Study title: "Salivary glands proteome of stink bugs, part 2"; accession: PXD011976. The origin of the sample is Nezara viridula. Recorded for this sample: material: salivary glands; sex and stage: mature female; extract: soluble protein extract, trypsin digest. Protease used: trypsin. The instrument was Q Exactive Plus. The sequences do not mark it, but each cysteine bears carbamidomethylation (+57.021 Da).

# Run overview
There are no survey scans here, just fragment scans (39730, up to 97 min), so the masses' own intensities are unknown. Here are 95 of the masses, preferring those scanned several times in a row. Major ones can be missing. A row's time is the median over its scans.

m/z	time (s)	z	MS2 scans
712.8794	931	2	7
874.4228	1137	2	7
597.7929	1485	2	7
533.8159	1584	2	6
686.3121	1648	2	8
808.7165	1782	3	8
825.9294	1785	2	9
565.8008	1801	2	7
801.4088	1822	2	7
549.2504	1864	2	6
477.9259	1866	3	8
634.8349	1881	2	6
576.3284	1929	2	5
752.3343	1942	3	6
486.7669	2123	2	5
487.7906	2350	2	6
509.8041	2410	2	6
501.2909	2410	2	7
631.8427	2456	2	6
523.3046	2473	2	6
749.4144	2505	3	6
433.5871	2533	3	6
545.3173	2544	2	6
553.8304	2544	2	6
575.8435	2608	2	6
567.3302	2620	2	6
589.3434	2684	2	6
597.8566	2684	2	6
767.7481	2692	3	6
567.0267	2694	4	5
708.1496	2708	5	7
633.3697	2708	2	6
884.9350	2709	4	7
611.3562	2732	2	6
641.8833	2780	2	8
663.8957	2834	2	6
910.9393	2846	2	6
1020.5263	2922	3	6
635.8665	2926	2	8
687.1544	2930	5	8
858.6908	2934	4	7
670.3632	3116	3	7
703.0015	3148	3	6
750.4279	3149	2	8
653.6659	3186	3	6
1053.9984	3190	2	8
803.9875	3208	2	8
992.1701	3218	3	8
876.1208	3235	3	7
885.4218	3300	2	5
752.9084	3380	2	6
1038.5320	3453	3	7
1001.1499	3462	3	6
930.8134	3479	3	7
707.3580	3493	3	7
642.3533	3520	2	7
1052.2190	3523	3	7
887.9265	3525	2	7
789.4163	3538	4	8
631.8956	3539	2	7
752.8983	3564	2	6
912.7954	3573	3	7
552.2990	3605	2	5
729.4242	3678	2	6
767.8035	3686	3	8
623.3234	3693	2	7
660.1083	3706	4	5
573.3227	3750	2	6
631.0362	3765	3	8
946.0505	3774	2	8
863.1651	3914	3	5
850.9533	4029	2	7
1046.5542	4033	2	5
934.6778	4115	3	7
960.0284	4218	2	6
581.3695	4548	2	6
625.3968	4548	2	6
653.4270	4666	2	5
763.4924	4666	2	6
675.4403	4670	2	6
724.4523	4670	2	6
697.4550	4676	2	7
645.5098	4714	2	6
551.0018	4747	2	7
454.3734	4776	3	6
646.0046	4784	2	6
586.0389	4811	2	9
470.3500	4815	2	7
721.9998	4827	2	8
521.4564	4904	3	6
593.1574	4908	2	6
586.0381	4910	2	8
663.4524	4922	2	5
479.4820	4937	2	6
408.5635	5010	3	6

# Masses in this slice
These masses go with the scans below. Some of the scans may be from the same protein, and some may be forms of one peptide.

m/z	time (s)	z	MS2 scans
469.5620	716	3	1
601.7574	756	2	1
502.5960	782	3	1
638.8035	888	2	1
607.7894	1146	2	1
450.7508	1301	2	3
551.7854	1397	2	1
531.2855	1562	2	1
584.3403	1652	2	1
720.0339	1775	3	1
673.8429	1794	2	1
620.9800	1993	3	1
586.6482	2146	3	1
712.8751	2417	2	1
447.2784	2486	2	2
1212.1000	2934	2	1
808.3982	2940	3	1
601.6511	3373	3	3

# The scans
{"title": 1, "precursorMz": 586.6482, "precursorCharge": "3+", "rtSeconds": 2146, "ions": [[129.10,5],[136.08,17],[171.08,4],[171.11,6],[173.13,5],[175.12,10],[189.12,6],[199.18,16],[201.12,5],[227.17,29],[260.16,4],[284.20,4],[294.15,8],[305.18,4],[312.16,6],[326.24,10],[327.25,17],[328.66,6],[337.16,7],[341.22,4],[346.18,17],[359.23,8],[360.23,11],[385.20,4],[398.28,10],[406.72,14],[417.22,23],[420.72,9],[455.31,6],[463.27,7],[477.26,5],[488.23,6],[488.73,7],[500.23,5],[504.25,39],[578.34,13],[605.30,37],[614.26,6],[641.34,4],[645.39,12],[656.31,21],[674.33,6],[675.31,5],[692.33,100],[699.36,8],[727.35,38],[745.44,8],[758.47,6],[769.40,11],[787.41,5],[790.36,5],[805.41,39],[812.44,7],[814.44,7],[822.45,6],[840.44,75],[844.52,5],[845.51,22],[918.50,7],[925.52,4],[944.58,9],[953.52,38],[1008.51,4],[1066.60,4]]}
Sequence: AQHYGGLLLLSTSAGNR
ID confidence: 0.99
Alternatives: n/a
From: Coatomer subunit beta' (NEZAVI_LOCUS5957, A0A9P0ML86)
What each peak is: 136.08 = Y immonium | 171.11 = GL internal | 173.13 = LS-CO internal | 175.12 = y1+ | 199.18 = LL-CO internal | 201.12 = LS internal | 227.17 = LL internal | 284.20 = GLL internal | 294.15 = y6-H2O++ | 337.16 = b3+ | 341.22 = GGLL internal | 346.18 = y3+ | 417.22 = y4+ | 420.72 = b8++ | 477.26 = b9++ | 500.23 = b4+ | 504.25 = y5+ | 605.30 = y6+ | 614.26 = b6+ | 674.33 = y7-H2O+ | 692.33 = y7+ | 699.36 = a7+ | 727.35 = b7+ | 787.41 = y8-H2O+ | 805.41 = y8+ | 812.44 = a8+ | 840.44 = b8+ | 918.50 = y9+ | 925.52 = a9+ | 953.52 = b9+ | 1066.60 = b10+

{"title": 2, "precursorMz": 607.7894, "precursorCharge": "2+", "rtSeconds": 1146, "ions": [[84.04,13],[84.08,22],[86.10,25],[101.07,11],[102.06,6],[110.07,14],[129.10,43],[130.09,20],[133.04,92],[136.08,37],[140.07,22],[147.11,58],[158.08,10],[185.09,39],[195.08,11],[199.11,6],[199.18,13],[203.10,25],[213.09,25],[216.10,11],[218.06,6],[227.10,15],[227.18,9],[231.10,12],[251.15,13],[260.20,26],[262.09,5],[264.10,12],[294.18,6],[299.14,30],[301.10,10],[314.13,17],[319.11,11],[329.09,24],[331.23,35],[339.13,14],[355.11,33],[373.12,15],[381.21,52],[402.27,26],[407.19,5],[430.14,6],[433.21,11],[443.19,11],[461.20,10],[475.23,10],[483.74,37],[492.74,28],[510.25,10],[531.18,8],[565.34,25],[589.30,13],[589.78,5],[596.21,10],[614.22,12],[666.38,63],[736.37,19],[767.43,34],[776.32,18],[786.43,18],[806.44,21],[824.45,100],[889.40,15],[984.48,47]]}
Sequence: ETCGTTYAALK
ID confidence: 0.99
Alternatives: n/a
From: Caprin-1 dimerization domain-containing protein (NEZAVI_LOCUS9814, A0A9P0HFC4)
What each peak is: 84.04 = E-H2O immonium | 84.08 = K-NH3 immonium | 86.10 = L/I immonium | 102.06 = a1+ | 129.10 = y1-H2O+ | 130.09 = y1-NH3+ | 133.04 = C(cam) immonium | 136.08 = Y immonium | 147.11 = y1+ | 203.10 = a2+ | 213.09 = b2-H2O+ | 218.06 = CG internal | 231.10 = b2+ | 260.20 = y2+ | 262.09 = TC internal | 301.10 = TCG-H2O internal | 319.11 = TCG internal | 331.23 = y3+ | 373.12 = b3-H2O+ | 402.27 = y4+ | 407.19 = TYAA internal | 430.14 = b4-H2O+ | 483.74 = y9-H2O++ | 492.74 = y9++ | 531.18 = b5-H2O+ | 565.34 = y5+ | 666.38 = y6+ | 767.43 = y7+ | 806.44 = y8-H2O+ | 824.45 = y8+ | 984.48 = y9+

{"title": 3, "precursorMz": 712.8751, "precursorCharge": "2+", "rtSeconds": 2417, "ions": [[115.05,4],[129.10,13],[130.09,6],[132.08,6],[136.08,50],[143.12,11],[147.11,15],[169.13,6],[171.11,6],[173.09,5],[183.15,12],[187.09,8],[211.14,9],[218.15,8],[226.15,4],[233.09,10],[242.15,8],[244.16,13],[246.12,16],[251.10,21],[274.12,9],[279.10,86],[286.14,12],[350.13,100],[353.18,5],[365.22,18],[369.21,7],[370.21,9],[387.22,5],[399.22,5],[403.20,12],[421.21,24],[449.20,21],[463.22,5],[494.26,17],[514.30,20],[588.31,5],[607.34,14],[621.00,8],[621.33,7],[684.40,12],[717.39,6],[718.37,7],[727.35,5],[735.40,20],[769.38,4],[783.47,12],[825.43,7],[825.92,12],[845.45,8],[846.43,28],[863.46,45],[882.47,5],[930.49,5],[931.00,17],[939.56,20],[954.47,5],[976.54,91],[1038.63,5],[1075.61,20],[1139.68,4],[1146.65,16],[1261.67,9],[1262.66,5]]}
Sequence: YDAVIQQLEFAK
ID confidence: 0.99
Alternatives: n/a
From: Caprin-1 dimerization domain-containing protein (NEZAVI_LOCUS9814, A0A9P0HFC4)
What each peak is: 129.10 = y1-H2O+ | 130.09 = y1-NH3+ | 136.08 = Y immonium | 143.12 = AV-CO internal | 147.11 = y1+ | 171.11 = AV internal | 218.15 = y2+ | 242.15 = IQ internal | 251.10 = a2+ | 279.10 = b2+ | 286.14 = DAV internal | 350.13 = b3+ | 365.22 = y3+ | 370.21 = IQQ internal | 399.22 = DAVI internal | 421.21 = a4+ | 449.20 = b4+ | 494.26 = y4+ | 607.34 = y5+ | 717.39 = y6-H2O+ | 718.37 = y6-NH3+ | 735.40 = y6+ | 845.45 = y7-H2O+ | 846.43 = y7-NH3+ | 863.46 = y7+ | 976.54 = y8+ | 1075.61 = y9+ | 1146.65 = y10+ | 1261.67 = y11+

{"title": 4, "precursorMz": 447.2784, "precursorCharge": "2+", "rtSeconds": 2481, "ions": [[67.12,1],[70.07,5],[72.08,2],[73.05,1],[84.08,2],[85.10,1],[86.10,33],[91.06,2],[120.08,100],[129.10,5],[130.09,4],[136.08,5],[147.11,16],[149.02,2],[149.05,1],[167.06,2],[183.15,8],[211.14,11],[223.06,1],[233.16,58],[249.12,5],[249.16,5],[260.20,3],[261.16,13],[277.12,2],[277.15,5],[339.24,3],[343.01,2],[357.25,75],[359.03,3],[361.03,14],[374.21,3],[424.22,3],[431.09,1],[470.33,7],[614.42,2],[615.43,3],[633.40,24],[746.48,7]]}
Sequence: FLYIPIK
ID confidence: 0.99
Alternatives: n/a
From: Coatomer subunit beta' (NEZAVI_LOCUS5957, A0A9P0ML86)
What each peak is: 70.07 = P immonium | 84.08 = K-NH3 immonium | 86.10 = L/I immonium | 120.08 = F immonium | 129.10 = y1-H2O+ | 130.09 = y1-NH3+ | 136.08 = Y immonium | 147.11 = y1+ | 183.15 = IP-CO internal | 211.14 = IP internal | 233.16 = a2+ | 249.16 = LY-CO internal | 260.20 = y2+ | 261.16 = b2+ | 277.15 = LY internal | 339.24 = y3-H2O+ | 357.25 = y3+ | 374.21 = YIP internal | 424.22 = b3+ | 470.33 = y4+ | 633.40 = y5+ | 746.48 = y6+

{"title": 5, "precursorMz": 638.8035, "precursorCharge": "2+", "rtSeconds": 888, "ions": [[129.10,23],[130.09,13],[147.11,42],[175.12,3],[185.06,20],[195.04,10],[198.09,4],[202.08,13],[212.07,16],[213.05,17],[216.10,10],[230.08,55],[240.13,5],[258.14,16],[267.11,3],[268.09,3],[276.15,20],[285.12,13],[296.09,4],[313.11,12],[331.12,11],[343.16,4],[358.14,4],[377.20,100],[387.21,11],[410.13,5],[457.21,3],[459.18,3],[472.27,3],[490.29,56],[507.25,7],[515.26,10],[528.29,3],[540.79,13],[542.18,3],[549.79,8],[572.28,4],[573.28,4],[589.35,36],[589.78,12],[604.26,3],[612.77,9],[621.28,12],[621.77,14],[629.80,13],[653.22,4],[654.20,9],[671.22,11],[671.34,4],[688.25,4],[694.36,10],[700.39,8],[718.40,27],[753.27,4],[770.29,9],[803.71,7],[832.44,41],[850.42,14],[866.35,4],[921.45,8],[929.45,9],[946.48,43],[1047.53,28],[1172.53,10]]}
Sequence: DNTNNEVITEK
ID confidence: 0.99
Alternatives: n/a
From: Coatomer subunit beta' (NEZAVI_LOCUS5957, A0A9P0ML86)
What each peak is: 129.10 = y1-H2O+ | 130.09 = y1-NH3+ | 147.11 = y1+ | 198.09 = NT-H2O internal | 202.08 = a2+ | 212.07 = b2-H2O+ | 213.05 = b2-NH3+ | 216.10 = NT internal | 230.08 = b2+ | 258.14 = y2-H2O+ | 276.15 = y2+ | 313.11 = b3-H2O+ | 331.12 = b3+ | 343.16 = NEV internal | 358.14 = NNE internal | 377.20 = y3+ | 459.18 = TNNE internal | 472.27 = y4-H2O+ | 490.29 = y4+ | 515.26 = y9-H2O++ | 542.18 = b5-NH3+ | 572.28 = y10-H2O++ | 589.35 = y5+ | 629.80 = prec-H2O++ | 671.22 = b6-NH3+ | 688.25 = b6+ | 700.39 = y6-H2O+ | 718.40 = y6+ | 770.29 = b7-NH3+ | 832.44 = y7+ | 929.45 = y8-NH3+ | 946.48 = y8+ | 1047.53 = y9+

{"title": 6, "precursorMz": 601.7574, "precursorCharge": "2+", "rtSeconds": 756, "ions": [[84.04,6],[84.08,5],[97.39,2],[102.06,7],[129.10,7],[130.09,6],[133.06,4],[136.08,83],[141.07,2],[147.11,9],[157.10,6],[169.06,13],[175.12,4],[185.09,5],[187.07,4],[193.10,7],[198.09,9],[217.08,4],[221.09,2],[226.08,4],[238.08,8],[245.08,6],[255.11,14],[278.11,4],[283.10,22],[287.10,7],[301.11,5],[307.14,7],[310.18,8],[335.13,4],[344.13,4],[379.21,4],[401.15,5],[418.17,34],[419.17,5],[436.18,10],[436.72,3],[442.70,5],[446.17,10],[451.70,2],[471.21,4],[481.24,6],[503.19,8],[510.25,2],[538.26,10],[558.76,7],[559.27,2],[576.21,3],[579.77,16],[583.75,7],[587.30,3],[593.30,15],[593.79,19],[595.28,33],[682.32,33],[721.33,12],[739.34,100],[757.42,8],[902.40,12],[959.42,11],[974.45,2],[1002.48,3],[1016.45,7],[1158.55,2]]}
Sequence: EGGGYGSGGGNYK
ID confidence: 0.99
Alternatives: n/a
From: Caprin-1 dimerization domain-containing protein (NEZAVI_LOCUS9814, A0A9P0HFC4)
What each peak is: 84.04 = E-H2O immonium | 84.08 = K-NH3 immonium | 102.06 = a1+ | 129.10 = y1-H2O+ | 130.09 = y1-NH3+ | 136.08 = Y immonium | 147.11 = y1+ | 169.06 = b2-H2O+ | 187.07 = b2+ | 193.10 = GY-CO internal | 221.09 = GY internal | 226.08 = b3-H2O+ | 278.11 = NY internal | 283.10 = b4-H2O+ | 301.11 = b4+ | 310.18 = y2+ | 335.13 = GNY internal | 442.70 = y9-H2O++ | 446.17 = b5-H2O+ | 451.70 = y9++ | 471.21 = y10-H2O++ | 481.24 = y4+ | 503.19 = b6-H2O+ | 538.26 = y5+ | 595.28 = y6+ | 682.32 = y7+ | 721.33 = y8-H2O+ | 739.34 = y8+ | 902.40 = y9+ | 959.42 = y10+ | 1016.45 = y11+

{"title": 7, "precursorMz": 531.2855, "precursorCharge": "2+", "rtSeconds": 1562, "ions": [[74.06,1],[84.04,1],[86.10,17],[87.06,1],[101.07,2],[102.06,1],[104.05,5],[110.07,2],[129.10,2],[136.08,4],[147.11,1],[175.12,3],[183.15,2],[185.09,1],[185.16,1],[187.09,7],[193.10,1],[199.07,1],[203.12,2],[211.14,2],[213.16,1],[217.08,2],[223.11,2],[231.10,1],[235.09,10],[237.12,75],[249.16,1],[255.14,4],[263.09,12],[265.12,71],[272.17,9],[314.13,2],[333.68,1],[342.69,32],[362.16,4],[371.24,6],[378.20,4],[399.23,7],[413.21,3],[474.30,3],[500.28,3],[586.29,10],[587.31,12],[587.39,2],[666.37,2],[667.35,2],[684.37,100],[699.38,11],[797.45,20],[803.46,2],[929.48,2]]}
Sequence: TYLPSEVPR
ID confidence: 0.99
Alternatives: n/a
From: Coatomer subunit beta' (NEZAVI_LOCUS5957, A0A9P0ML86)
What each peak is: 74.06 = a1+ | 84.04 = E-H2O immonium | 86.10 = L/I immonium | 102.06 = E immonium | 136.08 = Y immonium | 175.12 = y1+ | 183.15 = LP-CO internal | 185.09 = PS internal | 199.07 = SE-H2O internal | 211.14 = LP internal | 217.08 = SE internal | 237.12 = a2+ | 255.14 = y2-NH3+ | 265.12 = b2+ | 272.17 = y2+ | 314.13 = PSE internal | 333.68 = y6-H2O++ | 342.69 = y6++ | 371.24 = y3+ | 378.20 = b3+ | 399.23 = y7++ | 413.21 = PSEV internal | 500.28 = y4+ | 587.31 = y5+ | 667.35 = y6-NH3+ | 684.37 = y6+ | 797.45 = y7+

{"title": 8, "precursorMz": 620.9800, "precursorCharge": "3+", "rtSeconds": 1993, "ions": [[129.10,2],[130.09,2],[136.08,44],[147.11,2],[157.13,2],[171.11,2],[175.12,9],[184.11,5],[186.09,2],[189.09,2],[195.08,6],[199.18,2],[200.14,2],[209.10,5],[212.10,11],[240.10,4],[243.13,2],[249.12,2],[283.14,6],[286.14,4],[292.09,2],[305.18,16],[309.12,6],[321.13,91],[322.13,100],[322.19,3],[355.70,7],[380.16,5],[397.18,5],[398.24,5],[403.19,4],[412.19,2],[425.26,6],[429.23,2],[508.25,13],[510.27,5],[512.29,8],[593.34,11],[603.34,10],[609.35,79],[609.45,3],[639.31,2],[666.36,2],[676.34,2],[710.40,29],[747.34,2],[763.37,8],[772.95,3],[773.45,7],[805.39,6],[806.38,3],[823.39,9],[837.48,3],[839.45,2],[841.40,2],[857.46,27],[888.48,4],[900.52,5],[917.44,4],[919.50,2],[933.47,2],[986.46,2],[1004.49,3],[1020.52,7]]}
Sequence: NPNAIETTYFTPSHLR
ID confidence: 0.99
Alternatives: n/a
From: Caprin-1 dimerization domain-containing protein (NEZAVI_LOCUS9814, A0A9P0HFC4)
What each peak is: 136.08 = Y immonium | 175.12 = y1+ | 184.11 = a2+ | 186.09 = NA internal | 195.08 = b2-NH3+ | 212.10 = b2+ | 243.13 = IE internal | 249.12 = FT internal | 283.14 = PNA internal | 286.14 = TPS internal | 305.18 = y5++ | 309.12 = b3-NH3+ | 355.70 = y6++ | 380.16 = b4-NH3+ | 397.18 = b4+ | 425.26 = y3+ | 429.23 = y7++ | 510.27 = b5+ | 512.29 = y4+ | 609.35 = y5+ | 639.31 = b6+ | 676.34 = y11++ | 710.40 = y6+ | 823.39 = b8-H2O+ | 839.45 = y7-H2O+ | 841.40 = b8+ | 857.46 = y7+ | 986.46 = b9-H2O+ | 1020.52 = y8+

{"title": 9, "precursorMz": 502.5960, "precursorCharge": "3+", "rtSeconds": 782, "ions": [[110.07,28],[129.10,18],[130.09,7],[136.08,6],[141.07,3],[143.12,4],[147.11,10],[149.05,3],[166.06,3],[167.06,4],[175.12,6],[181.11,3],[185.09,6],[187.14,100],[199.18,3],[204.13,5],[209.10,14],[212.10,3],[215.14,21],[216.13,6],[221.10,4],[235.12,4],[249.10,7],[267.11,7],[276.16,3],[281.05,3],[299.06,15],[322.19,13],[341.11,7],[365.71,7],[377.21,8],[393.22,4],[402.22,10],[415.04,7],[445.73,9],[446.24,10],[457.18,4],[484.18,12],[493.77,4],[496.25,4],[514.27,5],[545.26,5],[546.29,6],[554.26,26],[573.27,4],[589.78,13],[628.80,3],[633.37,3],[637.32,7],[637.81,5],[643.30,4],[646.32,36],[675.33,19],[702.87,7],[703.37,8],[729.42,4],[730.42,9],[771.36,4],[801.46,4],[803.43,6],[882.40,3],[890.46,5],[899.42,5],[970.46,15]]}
Sequence: TLLAHAQQEHTEK
ID confidence: 0.99
Alternatives: n/a
From: Coiled-coil domain-containing protein 6 (NEZAVI_LOCUS1113, A0A9P0E7E7)
What each peak is: 110.07 = H immonium | 129.10 = y1-H2O+ | 130.09 = y1-NH3+ | 147.11 = y1+ | 181.11 = AH-CO internal | 187.14 = a2+ | 209.10 = AH internal | 215.14 = b2+ | 249.10 = EH-H2O internal | 267.11 = EH internal | 276.16 = y2+ | 322.19 = LAH internal | 377.21 = y3+ | 393.22 = LAHA internal | 496.25 = y4-H2O+ | 514.27 = y4+ | 545.26 = y9-H2O++ | 554.26 = y9++ | 589.78 = y10++ | 637.32 = y11-H2O++ | 637.81 = y11-NH3++ | 643.30 = y5+ | 646.32 = y11++ | 702.87 = y12++ | 703.37 = y12++ M+1 | 771.36 = y6+ | 882.40 = y7-NH3+ | 899.42 = y7+ | 970.46 = y8+
Probably co-isolated: LSKEEIER, 2+, precursor 502.28. Ions: 175.12 = y1+ | 546.29 = y4+ | 675.33 = y5+ | 803.43 = y6+ | 890.46 = y7+

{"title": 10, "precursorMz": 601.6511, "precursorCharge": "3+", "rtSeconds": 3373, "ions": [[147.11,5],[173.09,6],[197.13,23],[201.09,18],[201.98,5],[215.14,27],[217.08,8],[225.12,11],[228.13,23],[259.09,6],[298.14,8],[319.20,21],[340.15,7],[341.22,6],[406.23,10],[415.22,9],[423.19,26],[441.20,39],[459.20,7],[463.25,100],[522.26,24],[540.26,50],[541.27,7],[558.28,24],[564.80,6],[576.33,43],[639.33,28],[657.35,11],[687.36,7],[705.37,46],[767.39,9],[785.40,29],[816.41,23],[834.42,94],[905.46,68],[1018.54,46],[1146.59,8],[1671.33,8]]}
Sequence: ELDTVVQLAEEIGSTAK
ID confidence: 0.99
Alternatives: n/a
From: Coatomer subunit beta' (NEZAVI_LOCUS5957, A0A9P0ML86)
What each peak is: 147.11 = y1+ | 173.09 = TA internal | 201.09 = AE internal | 215.14 = a2+ | 217.08 = DT internal | 225.12 = b2-H2O+ | 228.13 = VQ internal | 259.09 = EE internal | 319.20 = y3+ | 340.15 = b3-H2O+ | 341.22 = VQL internal | 406.23 = y4+ | 415.22 = DTVV internal | 441.20 = b4-H2O+ | 459.20 = b4+ | 463.25 = y5+ | 540.26 = b5-H2O+ | 558.28 = b5+ | 564.80 = y11-H2O++ | 576.33 = y6+ | 639.33 = b6-H2O+ | 657.35 = b6+ | 687.36 = y7-H2O+ | 705.37 = y7+ | 767.39 = b7-H2O+ | 785.40 = b7+ | 816.41 = y8-H2O+ | 834.42 = y8+ | 905.46 = y9+ | 1018.54 = y10+ | 1146.59 = y11+

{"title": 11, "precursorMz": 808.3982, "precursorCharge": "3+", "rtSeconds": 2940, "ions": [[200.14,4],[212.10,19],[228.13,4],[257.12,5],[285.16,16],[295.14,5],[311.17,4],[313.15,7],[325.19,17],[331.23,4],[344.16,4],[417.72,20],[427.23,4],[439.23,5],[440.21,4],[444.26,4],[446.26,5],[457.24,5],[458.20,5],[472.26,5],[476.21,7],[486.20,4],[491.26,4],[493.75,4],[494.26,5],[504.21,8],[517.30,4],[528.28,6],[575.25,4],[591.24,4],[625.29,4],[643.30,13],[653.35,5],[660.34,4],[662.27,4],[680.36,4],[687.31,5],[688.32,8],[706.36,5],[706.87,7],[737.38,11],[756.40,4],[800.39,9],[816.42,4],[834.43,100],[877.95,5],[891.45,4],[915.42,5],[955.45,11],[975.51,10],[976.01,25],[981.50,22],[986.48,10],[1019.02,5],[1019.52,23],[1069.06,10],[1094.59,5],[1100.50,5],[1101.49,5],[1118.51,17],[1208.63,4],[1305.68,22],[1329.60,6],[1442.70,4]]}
Sequence: AGQSLADPSQYPNLFPGYADALK
ID confidence: 0.99
Alternatives: n/a
From: Coatomer subunit beta' (NEZAVI_LOCUS5957, A0A9P0ML86)
What each peak is: 200.14 = NL-CO internal | 212.10 = PN internal | 228.13 = NL internal | 257.12 = b3+ | 295.14 = PSQ-H2O internal | 313.15 = PSQ internal | 325.19 = PNL internal | 331.23 = y3+ | 344.16 = b4+ | 417.72 = y8++ | 439.23 = b5-H2O+ | 440.21 = b5-NH3+ | 446.26 = y4+ | 457.24 = b5+ | 472.26 = PNLF internal | 476.21 = PSQY internal | 491.26 = y9++ | 504.21 = PGYAD internal | 517.30 = y5+ | 528.28 = b6+ | 575.25 = PGYADA internal | 625.29 = b7-H2O+ | 643.30 = b7+ | 653.35 = y12++ | 680.36 = y6+ | 687.31 = PSQYPN internal | 737.38 = y7+ | 816.42 = y8-H2O+ | 834.43 = y8+ | 955.45 = b10+ | 981.50 = y9+ | 1094.59 = y10+ | 1100.50 = b11-H2O+ | 1101.49 = b11-NH3+ | 1118.51 = b11+ | 1208.63 = y11+ | 1305.68 = y12+ | 1329.60 = b13+ | 1442.70 = b14+

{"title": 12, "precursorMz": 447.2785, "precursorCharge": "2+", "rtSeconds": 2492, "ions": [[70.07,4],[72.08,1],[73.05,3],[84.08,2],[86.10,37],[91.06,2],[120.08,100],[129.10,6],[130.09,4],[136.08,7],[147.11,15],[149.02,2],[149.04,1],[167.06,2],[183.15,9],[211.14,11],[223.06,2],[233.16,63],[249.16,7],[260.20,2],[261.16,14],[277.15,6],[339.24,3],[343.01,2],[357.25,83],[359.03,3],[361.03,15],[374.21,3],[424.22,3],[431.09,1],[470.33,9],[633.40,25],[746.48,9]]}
The same precursor as scan 4 and at about the same time. Recurring here: that scan's b2+, b3+, y1+, y2+, y3+, y4+, y5+ and y6+.
Sequence: FLYIPIK
ID confidence: 0.99
Alternatives: n/a
From: Coatomer subunit beta' (NEZAVI_LOCUS5957, A0A9P0ML86)
What each peak is: 70.07 = P immonium | 84.08 = K-NH3 immonium | 86.10 = L/I immonium | 120.08 = F immonium | 129.10 = y1-H2O+ | 130.09 = y1-NH3+ | 136.08 = Y immonium | 147.11 = y1+ | 183.15 = IP-CO internal | 211.14 = IP internal | 233.16 = a2+ | 249.16 = LY-CO internal | 260.20 = y2+ | 261.16 = b2+ | 277.15 = LY internal | 339.24 = y3-H2O+ | 357.25 = y3+ | 374.21 = YIP internal | 424.22 = b3+ | 470.33 = y4+ | 633.40 = y5+ | 746.48 = y6+

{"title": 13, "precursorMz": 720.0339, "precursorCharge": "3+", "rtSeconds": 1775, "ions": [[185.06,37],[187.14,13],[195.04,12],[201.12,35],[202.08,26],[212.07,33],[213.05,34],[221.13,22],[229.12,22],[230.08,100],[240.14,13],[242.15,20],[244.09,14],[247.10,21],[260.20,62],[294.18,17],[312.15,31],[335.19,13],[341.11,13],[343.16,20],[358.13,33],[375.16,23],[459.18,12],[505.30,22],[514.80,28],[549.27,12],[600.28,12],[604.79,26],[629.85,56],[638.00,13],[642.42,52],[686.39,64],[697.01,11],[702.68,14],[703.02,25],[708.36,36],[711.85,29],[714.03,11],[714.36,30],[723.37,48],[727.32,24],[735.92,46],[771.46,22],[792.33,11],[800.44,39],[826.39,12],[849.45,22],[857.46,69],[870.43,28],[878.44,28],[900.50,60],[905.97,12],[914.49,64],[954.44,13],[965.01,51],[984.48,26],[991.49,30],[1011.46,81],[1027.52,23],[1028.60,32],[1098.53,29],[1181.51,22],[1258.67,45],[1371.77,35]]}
Compared with scan 5, this peptide measures about 881.49 Da heavier. Recurring here: scan 5's b2+. Shifted by that mass: that scan's y1+ to 1028.60 (y9+ here), y3+ to 1258.67 (y11+ here), y4+ to 1371.77 (y12+ here).
Sequence: DNTNNEVITEKEEPTALIK
ID confidence: 0.99
Alternatives: n/a
From: Coatomer subunit beta' (NEZAVI_LOCUS5957, A0A9P0ML86)
What each peak is: 187.14 = y3++ | 201.12 = EV-CO internal | 202.08 = a2+ | 212.07 = b2-H2O+ | 213.05 = b2-NH3+ | 229.12 = EV internal | 230.08 = b2+ | 244.09 = NE internal | 260.20 = y2+ | 343.16 = NEV internal | 358.13 = NNE internal | 459.18 = TNNE internal | 514.80 = y9++ | 629.85 = y11++ | 642.42 = y6+ | 686.39 = y12++ | 714.03 = prec-H2O+++ | 714.36 = prec-NH3+++ | 735.92 = y13++ | 771.46 = y7+ | 800.44 = y14++ | 857.46 = y15++ | 900.50 = y8+ | 905.97 = y16-NH3++ | 914.49 = y16++ | 965.01 = y17++ | 1028.60 = y9+ | 1258.67 = y11+ | 1371.77 = y12+
Probably co-isolated: LTQNNFSMGLSTK, 2+, precursor 720.86. Ions: 335.19 = y3+ | 505.30 = y5+ | 723.37 = y7+ | 984.48 = y9+ | 1098.53 = y10+

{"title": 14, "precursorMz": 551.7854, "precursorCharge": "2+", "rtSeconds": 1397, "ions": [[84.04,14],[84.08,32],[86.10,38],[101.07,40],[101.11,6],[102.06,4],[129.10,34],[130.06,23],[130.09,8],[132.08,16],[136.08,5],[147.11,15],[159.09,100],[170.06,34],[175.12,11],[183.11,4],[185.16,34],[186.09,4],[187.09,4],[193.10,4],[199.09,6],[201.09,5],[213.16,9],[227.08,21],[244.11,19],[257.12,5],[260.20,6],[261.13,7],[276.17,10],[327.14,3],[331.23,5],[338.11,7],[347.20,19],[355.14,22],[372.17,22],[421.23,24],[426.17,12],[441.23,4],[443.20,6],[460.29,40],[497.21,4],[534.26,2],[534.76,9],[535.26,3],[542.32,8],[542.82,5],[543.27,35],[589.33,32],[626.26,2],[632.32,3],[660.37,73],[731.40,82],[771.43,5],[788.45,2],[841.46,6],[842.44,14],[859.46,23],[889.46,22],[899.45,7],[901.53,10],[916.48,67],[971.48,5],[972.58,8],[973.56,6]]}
Sequence: WGQAAELATR
ID confidence: 0.99
Alternatives: n/a
From: Coatomer subunit beta' (NEZAVI_LOCUS5957, A0A9P0ML86)
What each peak is: 84.04 = E-H2O immonium | 86.10 = L/I immonium | 101.07 = Q immonium | 102.06 = E immonium | 159.09 = W immonium | 175.12 = y1+ | 186.09 = GQ internal | 201.09 = AE internal | 244.11 = b2+ | 257.12 = GQA internal | 276.17 = y2+ | 347.20 = y3+ | 355.14 = b3-NH3+ | 372.17 = b3+ | 421.23 = y8-H2O++ | 426.17 = b4-NH3+ | 443.20 = b4+ | 460.29 = y4+ | 497.21 = b5-NH3+ | 543.27 = prec-NH3++ | 589.33 = y5+ | 626.26 = b6-NH3+ | 660.37 = y6+ | 731.40 = y7+ | 859.46 = y8+ | 899.45 = y9-NH3+ | 916.48 = y9+

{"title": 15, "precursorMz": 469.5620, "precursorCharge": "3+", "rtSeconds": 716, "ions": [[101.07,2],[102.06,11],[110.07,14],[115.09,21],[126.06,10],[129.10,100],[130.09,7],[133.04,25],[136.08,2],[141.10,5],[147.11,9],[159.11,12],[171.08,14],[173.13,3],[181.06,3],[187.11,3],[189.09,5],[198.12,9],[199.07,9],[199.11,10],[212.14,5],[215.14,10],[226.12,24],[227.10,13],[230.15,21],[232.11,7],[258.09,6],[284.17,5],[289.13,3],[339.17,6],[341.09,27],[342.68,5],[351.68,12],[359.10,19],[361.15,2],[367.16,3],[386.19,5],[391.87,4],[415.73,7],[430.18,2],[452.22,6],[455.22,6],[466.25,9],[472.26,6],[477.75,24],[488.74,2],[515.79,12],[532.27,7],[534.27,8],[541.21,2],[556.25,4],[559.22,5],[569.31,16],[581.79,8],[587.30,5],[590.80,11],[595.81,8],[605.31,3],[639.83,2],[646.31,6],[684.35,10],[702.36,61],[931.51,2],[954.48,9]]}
Sequence: ESCVTKPASYHK
ID confidence: 0.99
Alternatives: n/a
From: Coatomer subunit beta' (NEZAVI_LOCUS5957, A0A9P0ML86)
What each peak is: 102.06 = a1+ | 110.07 = H immonium | 129.10 = y1-H2O+ | 130.09 = y1-NH3+ | 133.04 = C(cam) immonium | 136.08 = Y immonium | 147.11 = y1+ | 189.09 = a2+ | 199.07 = b2-H2O+ | 284.17 = y2+ | 342.68 = y6-H2O++ | 351.68 = y6++ | 359.10 = b3-H2O+ | 361.15 = CVT internal | 415.73 = y7++ | 466.25 = y8++ | 515.79 = y9++ | 534.27 = y4+ | 559.22 = b5-H2O+ | 587.30 = y5-H2O+ | 595.81 = y10++ | 605.31 = y5+ | 684.35 = y6-H2O+ | 702.36 = y6+ | 931.51 = y8+

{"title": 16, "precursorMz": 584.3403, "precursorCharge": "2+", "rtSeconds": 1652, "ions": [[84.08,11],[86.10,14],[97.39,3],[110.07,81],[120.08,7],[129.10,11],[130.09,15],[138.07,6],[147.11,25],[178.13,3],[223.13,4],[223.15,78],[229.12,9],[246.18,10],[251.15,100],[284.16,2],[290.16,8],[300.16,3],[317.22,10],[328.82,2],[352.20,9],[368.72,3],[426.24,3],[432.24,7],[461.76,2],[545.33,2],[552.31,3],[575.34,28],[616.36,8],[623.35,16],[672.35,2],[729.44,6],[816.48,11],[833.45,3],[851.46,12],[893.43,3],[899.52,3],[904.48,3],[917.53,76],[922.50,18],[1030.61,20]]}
Sequence: HLTSLALDAVK
ID confidence: 0.99
Alternatives: n/a
From: Caprin-1 dimerization domain-containing protein (NEZAVI_LOCUS9814, A0A9P0HFC4)
What each peak is: 84.08 = K-NH3 immonium | 86.10 = L/I immonium | 110.07 = H immonium | 129.10 = y1-H2O+ | 130.09 = y1-NH3+ | 147.11 = y1+ | 223.15 = a2+ | 229.12 = LD internal | 246.18 = y2+ | 251.15 = b2+ | 300.16 = ALD internal | 317.22 = y3+ | 352.20 = b3+ | 368.72 = b7++ | 426.24 = b8++ | 432.24 = y4+ | 545.33 = y5+ | 552.31 = b5+ | 575.34 = prec-H2O++ | 616.36 = y6+ | 623.35 = b6+ | 729.44 = y7+ | 816.48 = y8+ | 833.45 = b8-H2O+ | 851.46 = b8+ | 899.52 = y9-H2O+ | 904.48 = b9-H2O+ | 917.53 = y9+ | 922.50 = b9+ | 1030.61 = y10+

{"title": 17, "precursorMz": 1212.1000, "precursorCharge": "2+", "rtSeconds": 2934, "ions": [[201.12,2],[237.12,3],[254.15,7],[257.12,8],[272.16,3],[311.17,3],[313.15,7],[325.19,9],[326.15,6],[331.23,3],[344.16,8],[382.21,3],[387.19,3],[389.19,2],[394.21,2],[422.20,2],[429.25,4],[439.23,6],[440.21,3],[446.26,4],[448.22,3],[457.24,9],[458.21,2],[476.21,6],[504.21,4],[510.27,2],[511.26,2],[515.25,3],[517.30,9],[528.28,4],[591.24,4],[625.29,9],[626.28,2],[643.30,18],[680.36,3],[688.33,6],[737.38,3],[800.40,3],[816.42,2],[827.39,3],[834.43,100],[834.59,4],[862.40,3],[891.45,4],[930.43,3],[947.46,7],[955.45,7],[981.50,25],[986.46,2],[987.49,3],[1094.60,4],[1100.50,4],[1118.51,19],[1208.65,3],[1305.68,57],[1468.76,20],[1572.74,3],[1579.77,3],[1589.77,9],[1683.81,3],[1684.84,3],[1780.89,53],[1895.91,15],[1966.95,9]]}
The same neutral mass as scan 11, at another charge and at about the same time. The peaks in common include that scan's y5+, y6+, y7+, y8+, y9+, y10+, y11+ and y12+.
Sequence: AGQSLADPSQYPNLFPGYADALK
ID confidence: 0.99
Alternatives: n/a
From: Coatomer subunit beta' (NEZAVI_LOCUS5957, A0A9P0ML86)
What each peak is: 201.12 = SL internal | 254.15 = SLA-H2O internal | 257.12 = b3+ | 272.16 = SLA internal | 313.15 = PSQ internal | 325.19 = PNL internal | 326.15 = b4-H2O+ | 331.23 = y3+ | 344.16 = b4+ | 387.19 = SLAD internal | 429.25 = a5+ | 439.23 = b5-H2O+ | 440.21 = b5-NH3+ | 446.26 = y4+ | 457.24 = b5+ | 476.21 = PSQY internal | 504.21 = PGYAD internal | 510.27 = b6-H2O+ | 511.26 = b6-NH3+ | 517.30 = y5+ | 528.28 = b6+ | 625.29 = b7-H2O+ | 626.28 = b7-NH3+ | 643.30 = b7+ | 680.36 = y6+ | 737.38 = y7+ | 816.42 = y8-H2O+ | 827.39 = b9+ | 834.43 = y8+ | 955.45 = b10+ | 981.50 = y9+ | 1094.60 = y10+ | 1100.50 = b11-H2O+ | 1118.51 = b11+ | 1208.65 = y11+ | 1305.68 = y12+ | 1468.76 = y13+ | 1572.74 = b15-NH3+ | 1579.77 = y14-NH3+ | 1589.77 = b15+ | 1683.81 = y15+ | 1780.89 = y16+ | 1895.91 = y17+ | 1966.95 = y18+

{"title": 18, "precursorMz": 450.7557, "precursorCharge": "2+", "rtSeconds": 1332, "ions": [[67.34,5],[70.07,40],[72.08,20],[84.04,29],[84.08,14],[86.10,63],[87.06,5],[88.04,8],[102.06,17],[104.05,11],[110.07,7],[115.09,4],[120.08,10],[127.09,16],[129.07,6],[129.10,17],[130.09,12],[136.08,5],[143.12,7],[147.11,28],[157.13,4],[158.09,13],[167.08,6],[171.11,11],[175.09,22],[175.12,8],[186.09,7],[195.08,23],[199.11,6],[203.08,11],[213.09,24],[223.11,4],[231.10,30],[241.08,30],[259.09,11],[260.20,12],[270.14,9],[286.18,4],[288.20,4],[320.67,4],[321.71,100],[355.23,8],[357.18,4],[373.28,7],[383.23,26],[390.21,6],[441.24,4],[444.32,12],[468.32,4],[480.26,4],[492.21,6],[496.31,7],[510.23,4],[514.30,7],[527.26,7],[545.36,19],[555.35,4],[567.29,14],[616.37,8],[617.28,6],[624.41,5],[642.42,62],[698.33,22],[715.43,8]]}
Sequence: EEPTALIK
ID confidence: 0.99
Alternatives: n/a
From: Coatomer subunit beta' (NEZAVI_LOCUS5957, A0A9P0ML86)
What each peak is: 70.07 = P immonium | 84.04 = E-H2O immonium | 84.08 = K-NH3 immonium | 86.10 = L/I immonium | 102.06 = a1+ | 129.10 = y1-H2O+ | 130.09 = y1-NH3+ | 147.11 = y1+ | 171.11 = PT-CO internal | 199.11 = PT internal | 231.10 = a2+ | 241.08 = b2-H2O+ | 259.09 = b2+ | 260.20 = y2+ | 270.14 = PTA internal | 286.18 = TAL internal | 321.71 = y6++ | 373.28 = y3+ | 383.23 = PTAL internal | 444.32 = y4+ | 496.31 = PTALI internal | 545.36 = y5+ | 624.41 = y6-H2O+ | 642.42 = y6+

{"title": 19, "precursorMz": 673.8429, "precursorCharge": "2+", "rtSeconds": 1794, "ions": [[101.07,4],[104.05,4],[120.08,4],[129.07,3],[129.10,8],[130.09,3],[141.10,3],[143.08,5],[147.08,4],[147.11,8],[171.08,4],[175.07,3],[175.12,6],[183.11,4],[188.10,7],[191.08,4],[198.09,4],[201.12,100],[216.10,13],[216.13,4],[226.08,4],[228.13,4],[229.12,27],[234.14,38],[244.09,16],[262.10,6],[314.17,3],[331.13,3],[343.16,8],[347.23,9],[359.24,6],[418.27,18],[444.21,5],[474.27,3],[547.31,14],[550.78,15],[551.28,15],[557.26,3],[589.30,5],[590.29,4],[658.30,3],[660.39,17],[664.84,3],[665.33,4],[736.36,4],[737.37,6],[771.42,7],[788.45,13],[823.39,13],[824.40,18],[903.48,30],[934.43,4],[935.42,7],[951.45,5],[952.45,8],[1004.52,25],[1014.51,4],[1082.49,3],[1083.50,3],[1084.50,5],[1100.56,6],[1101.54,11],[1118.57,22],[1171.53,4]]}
Sequence: DLNTDQLEAISK
ID confidence: 0.99
Alternatives: n/a
From: Caprin-1 dimerization domain-containing protein (NEZAVI_LOCUS9814, A0A9P0HFC4)
What each peak is: 101.07 = Q immonium | 129.10 = y1-H2O+ | 130.09 = y1-NH3+ | 147.11 = y1+ | 188.10 = NT-CO internal | 198.09 = NT-H2O internal | 201.12 = a2+ | 216.10 = NT internal | 216.13 = y2-H2O+ | 228.13 = LN internal | 229.12 = b2+ | 234.14 = y2+ | 244.09 = DQ internal | 314.17 = LEA internal | 331.13 = NTD internal | 343.16 = b3+ | 347.23 = y3+ | 418.27 = y4+ | 444.21 = b4+ | 547.31 = y5+ | 550.78 = y10-H2O++ | 551.28 = y10-NH3++ | 660.39 = y6+ | 664.84 = prec-H2O++ | 665.33 = prec-NH3++ | 771.42 = y7-NH3+ | 788.45 = y7+ | 903.48 = y8+ | 1004.52 = y9+ | 1100.56 = y10-H2O+ | 1101.54 = y10-NH3+ | 1118.57 = y10+

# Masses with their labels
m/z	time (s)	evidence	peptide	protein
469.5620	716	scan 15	ESCVTKPASYHK	Coatomer subunit beta' (A0A9P0ML86)
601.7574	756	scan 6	EGGGYGSGGGNYK	Caprin-1 dimerization domain-containing protein (A0A9P0HFC4)
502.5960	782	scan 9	TLLAHAQQEHTEK	Coiled-coil domain-containing protein 6 (A0A9P0E7E7)
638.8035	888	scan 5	DNTNNEVITEK	Coatomer subunit beta' (A0A9P0ML86)
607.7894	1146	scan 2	ETCGTTYAALK	Caprin-1 dimerization domain-containing protein (A0A9P0HFC4)
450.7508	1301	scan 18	EEPTALIK	Coatomer subunit beta' (A0A9P0ML86)
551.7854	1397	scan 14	WGQAAELATR	Coatomer subunit beta' (A0A9P0ML86)
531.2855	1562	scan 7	TYLPSEVPR	Coatomer subunit beta' (A0A9P0ML86)
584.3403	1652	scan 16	HLTSLALDAVK	Caprin-1 dimerization domain-containing protein (A0A9P0HFC4)
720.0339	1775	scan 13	DNTNNEVITEKEEPTALIK	Coatomer subunit beta' (A0A9P0ML86)
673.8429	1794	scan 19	DLNTDQLEAISK	Caprin-1 dimerization domain-containing protein (A0A9P0HFC4)
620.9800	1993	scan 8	NPNAIETTYFTPSHLR	Caprin-1 dimerization domain-containing protein (A0A9P0HFC4)
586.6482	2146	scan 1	AQHYGGLLLLSTSAGNR	Coatomer subunit beta' (A0A9P0ML86)
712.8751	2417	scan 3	YDAVIQQLEFAK	Caprin-1 dimerization domain-containing protein (A0A9P0HFC4)
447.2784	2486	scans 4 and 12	FLYIPIK	Coatomer subunit beta' (A0A9P0ML86)
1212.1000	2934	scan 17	AGQSLADPSQYPNLFPGYADALK	Coatomer subunit beta' (A0A9P0ML86)
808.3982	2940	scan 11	AGQSLADPSQYPNLFPGYADALK	Coatomer subunit beta' (A0A9P0ML86)
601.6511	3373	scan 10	ELDTVVQLAEEIGSTAK	Coatomer subunit beta' (A0A9P0ML86)

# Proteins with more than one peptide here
- Scans 1, 4, 5, 7, 10, 11, 12, 13, 14, 15, 17 and 18: 10 peptides of Coatomer subunit beta' (NEZAVI_LOCUS5957, A0A9P0ML86). These scans cover residues 649-675, 689-705, 756-764, 775-797, 805-816, 839-845 and 853-871 of its 916 residues.
- Scans 2, 3, 6, 8, 16 and 19: 6 peptides of Caprin-1 dimerization domain-containing protein (NEZAVI_LOCUS9814, A0A9P0HFC4). These scans cover residues 54-77, 82-92, 190-200, 301-316 and 492-504 of its 563 residues.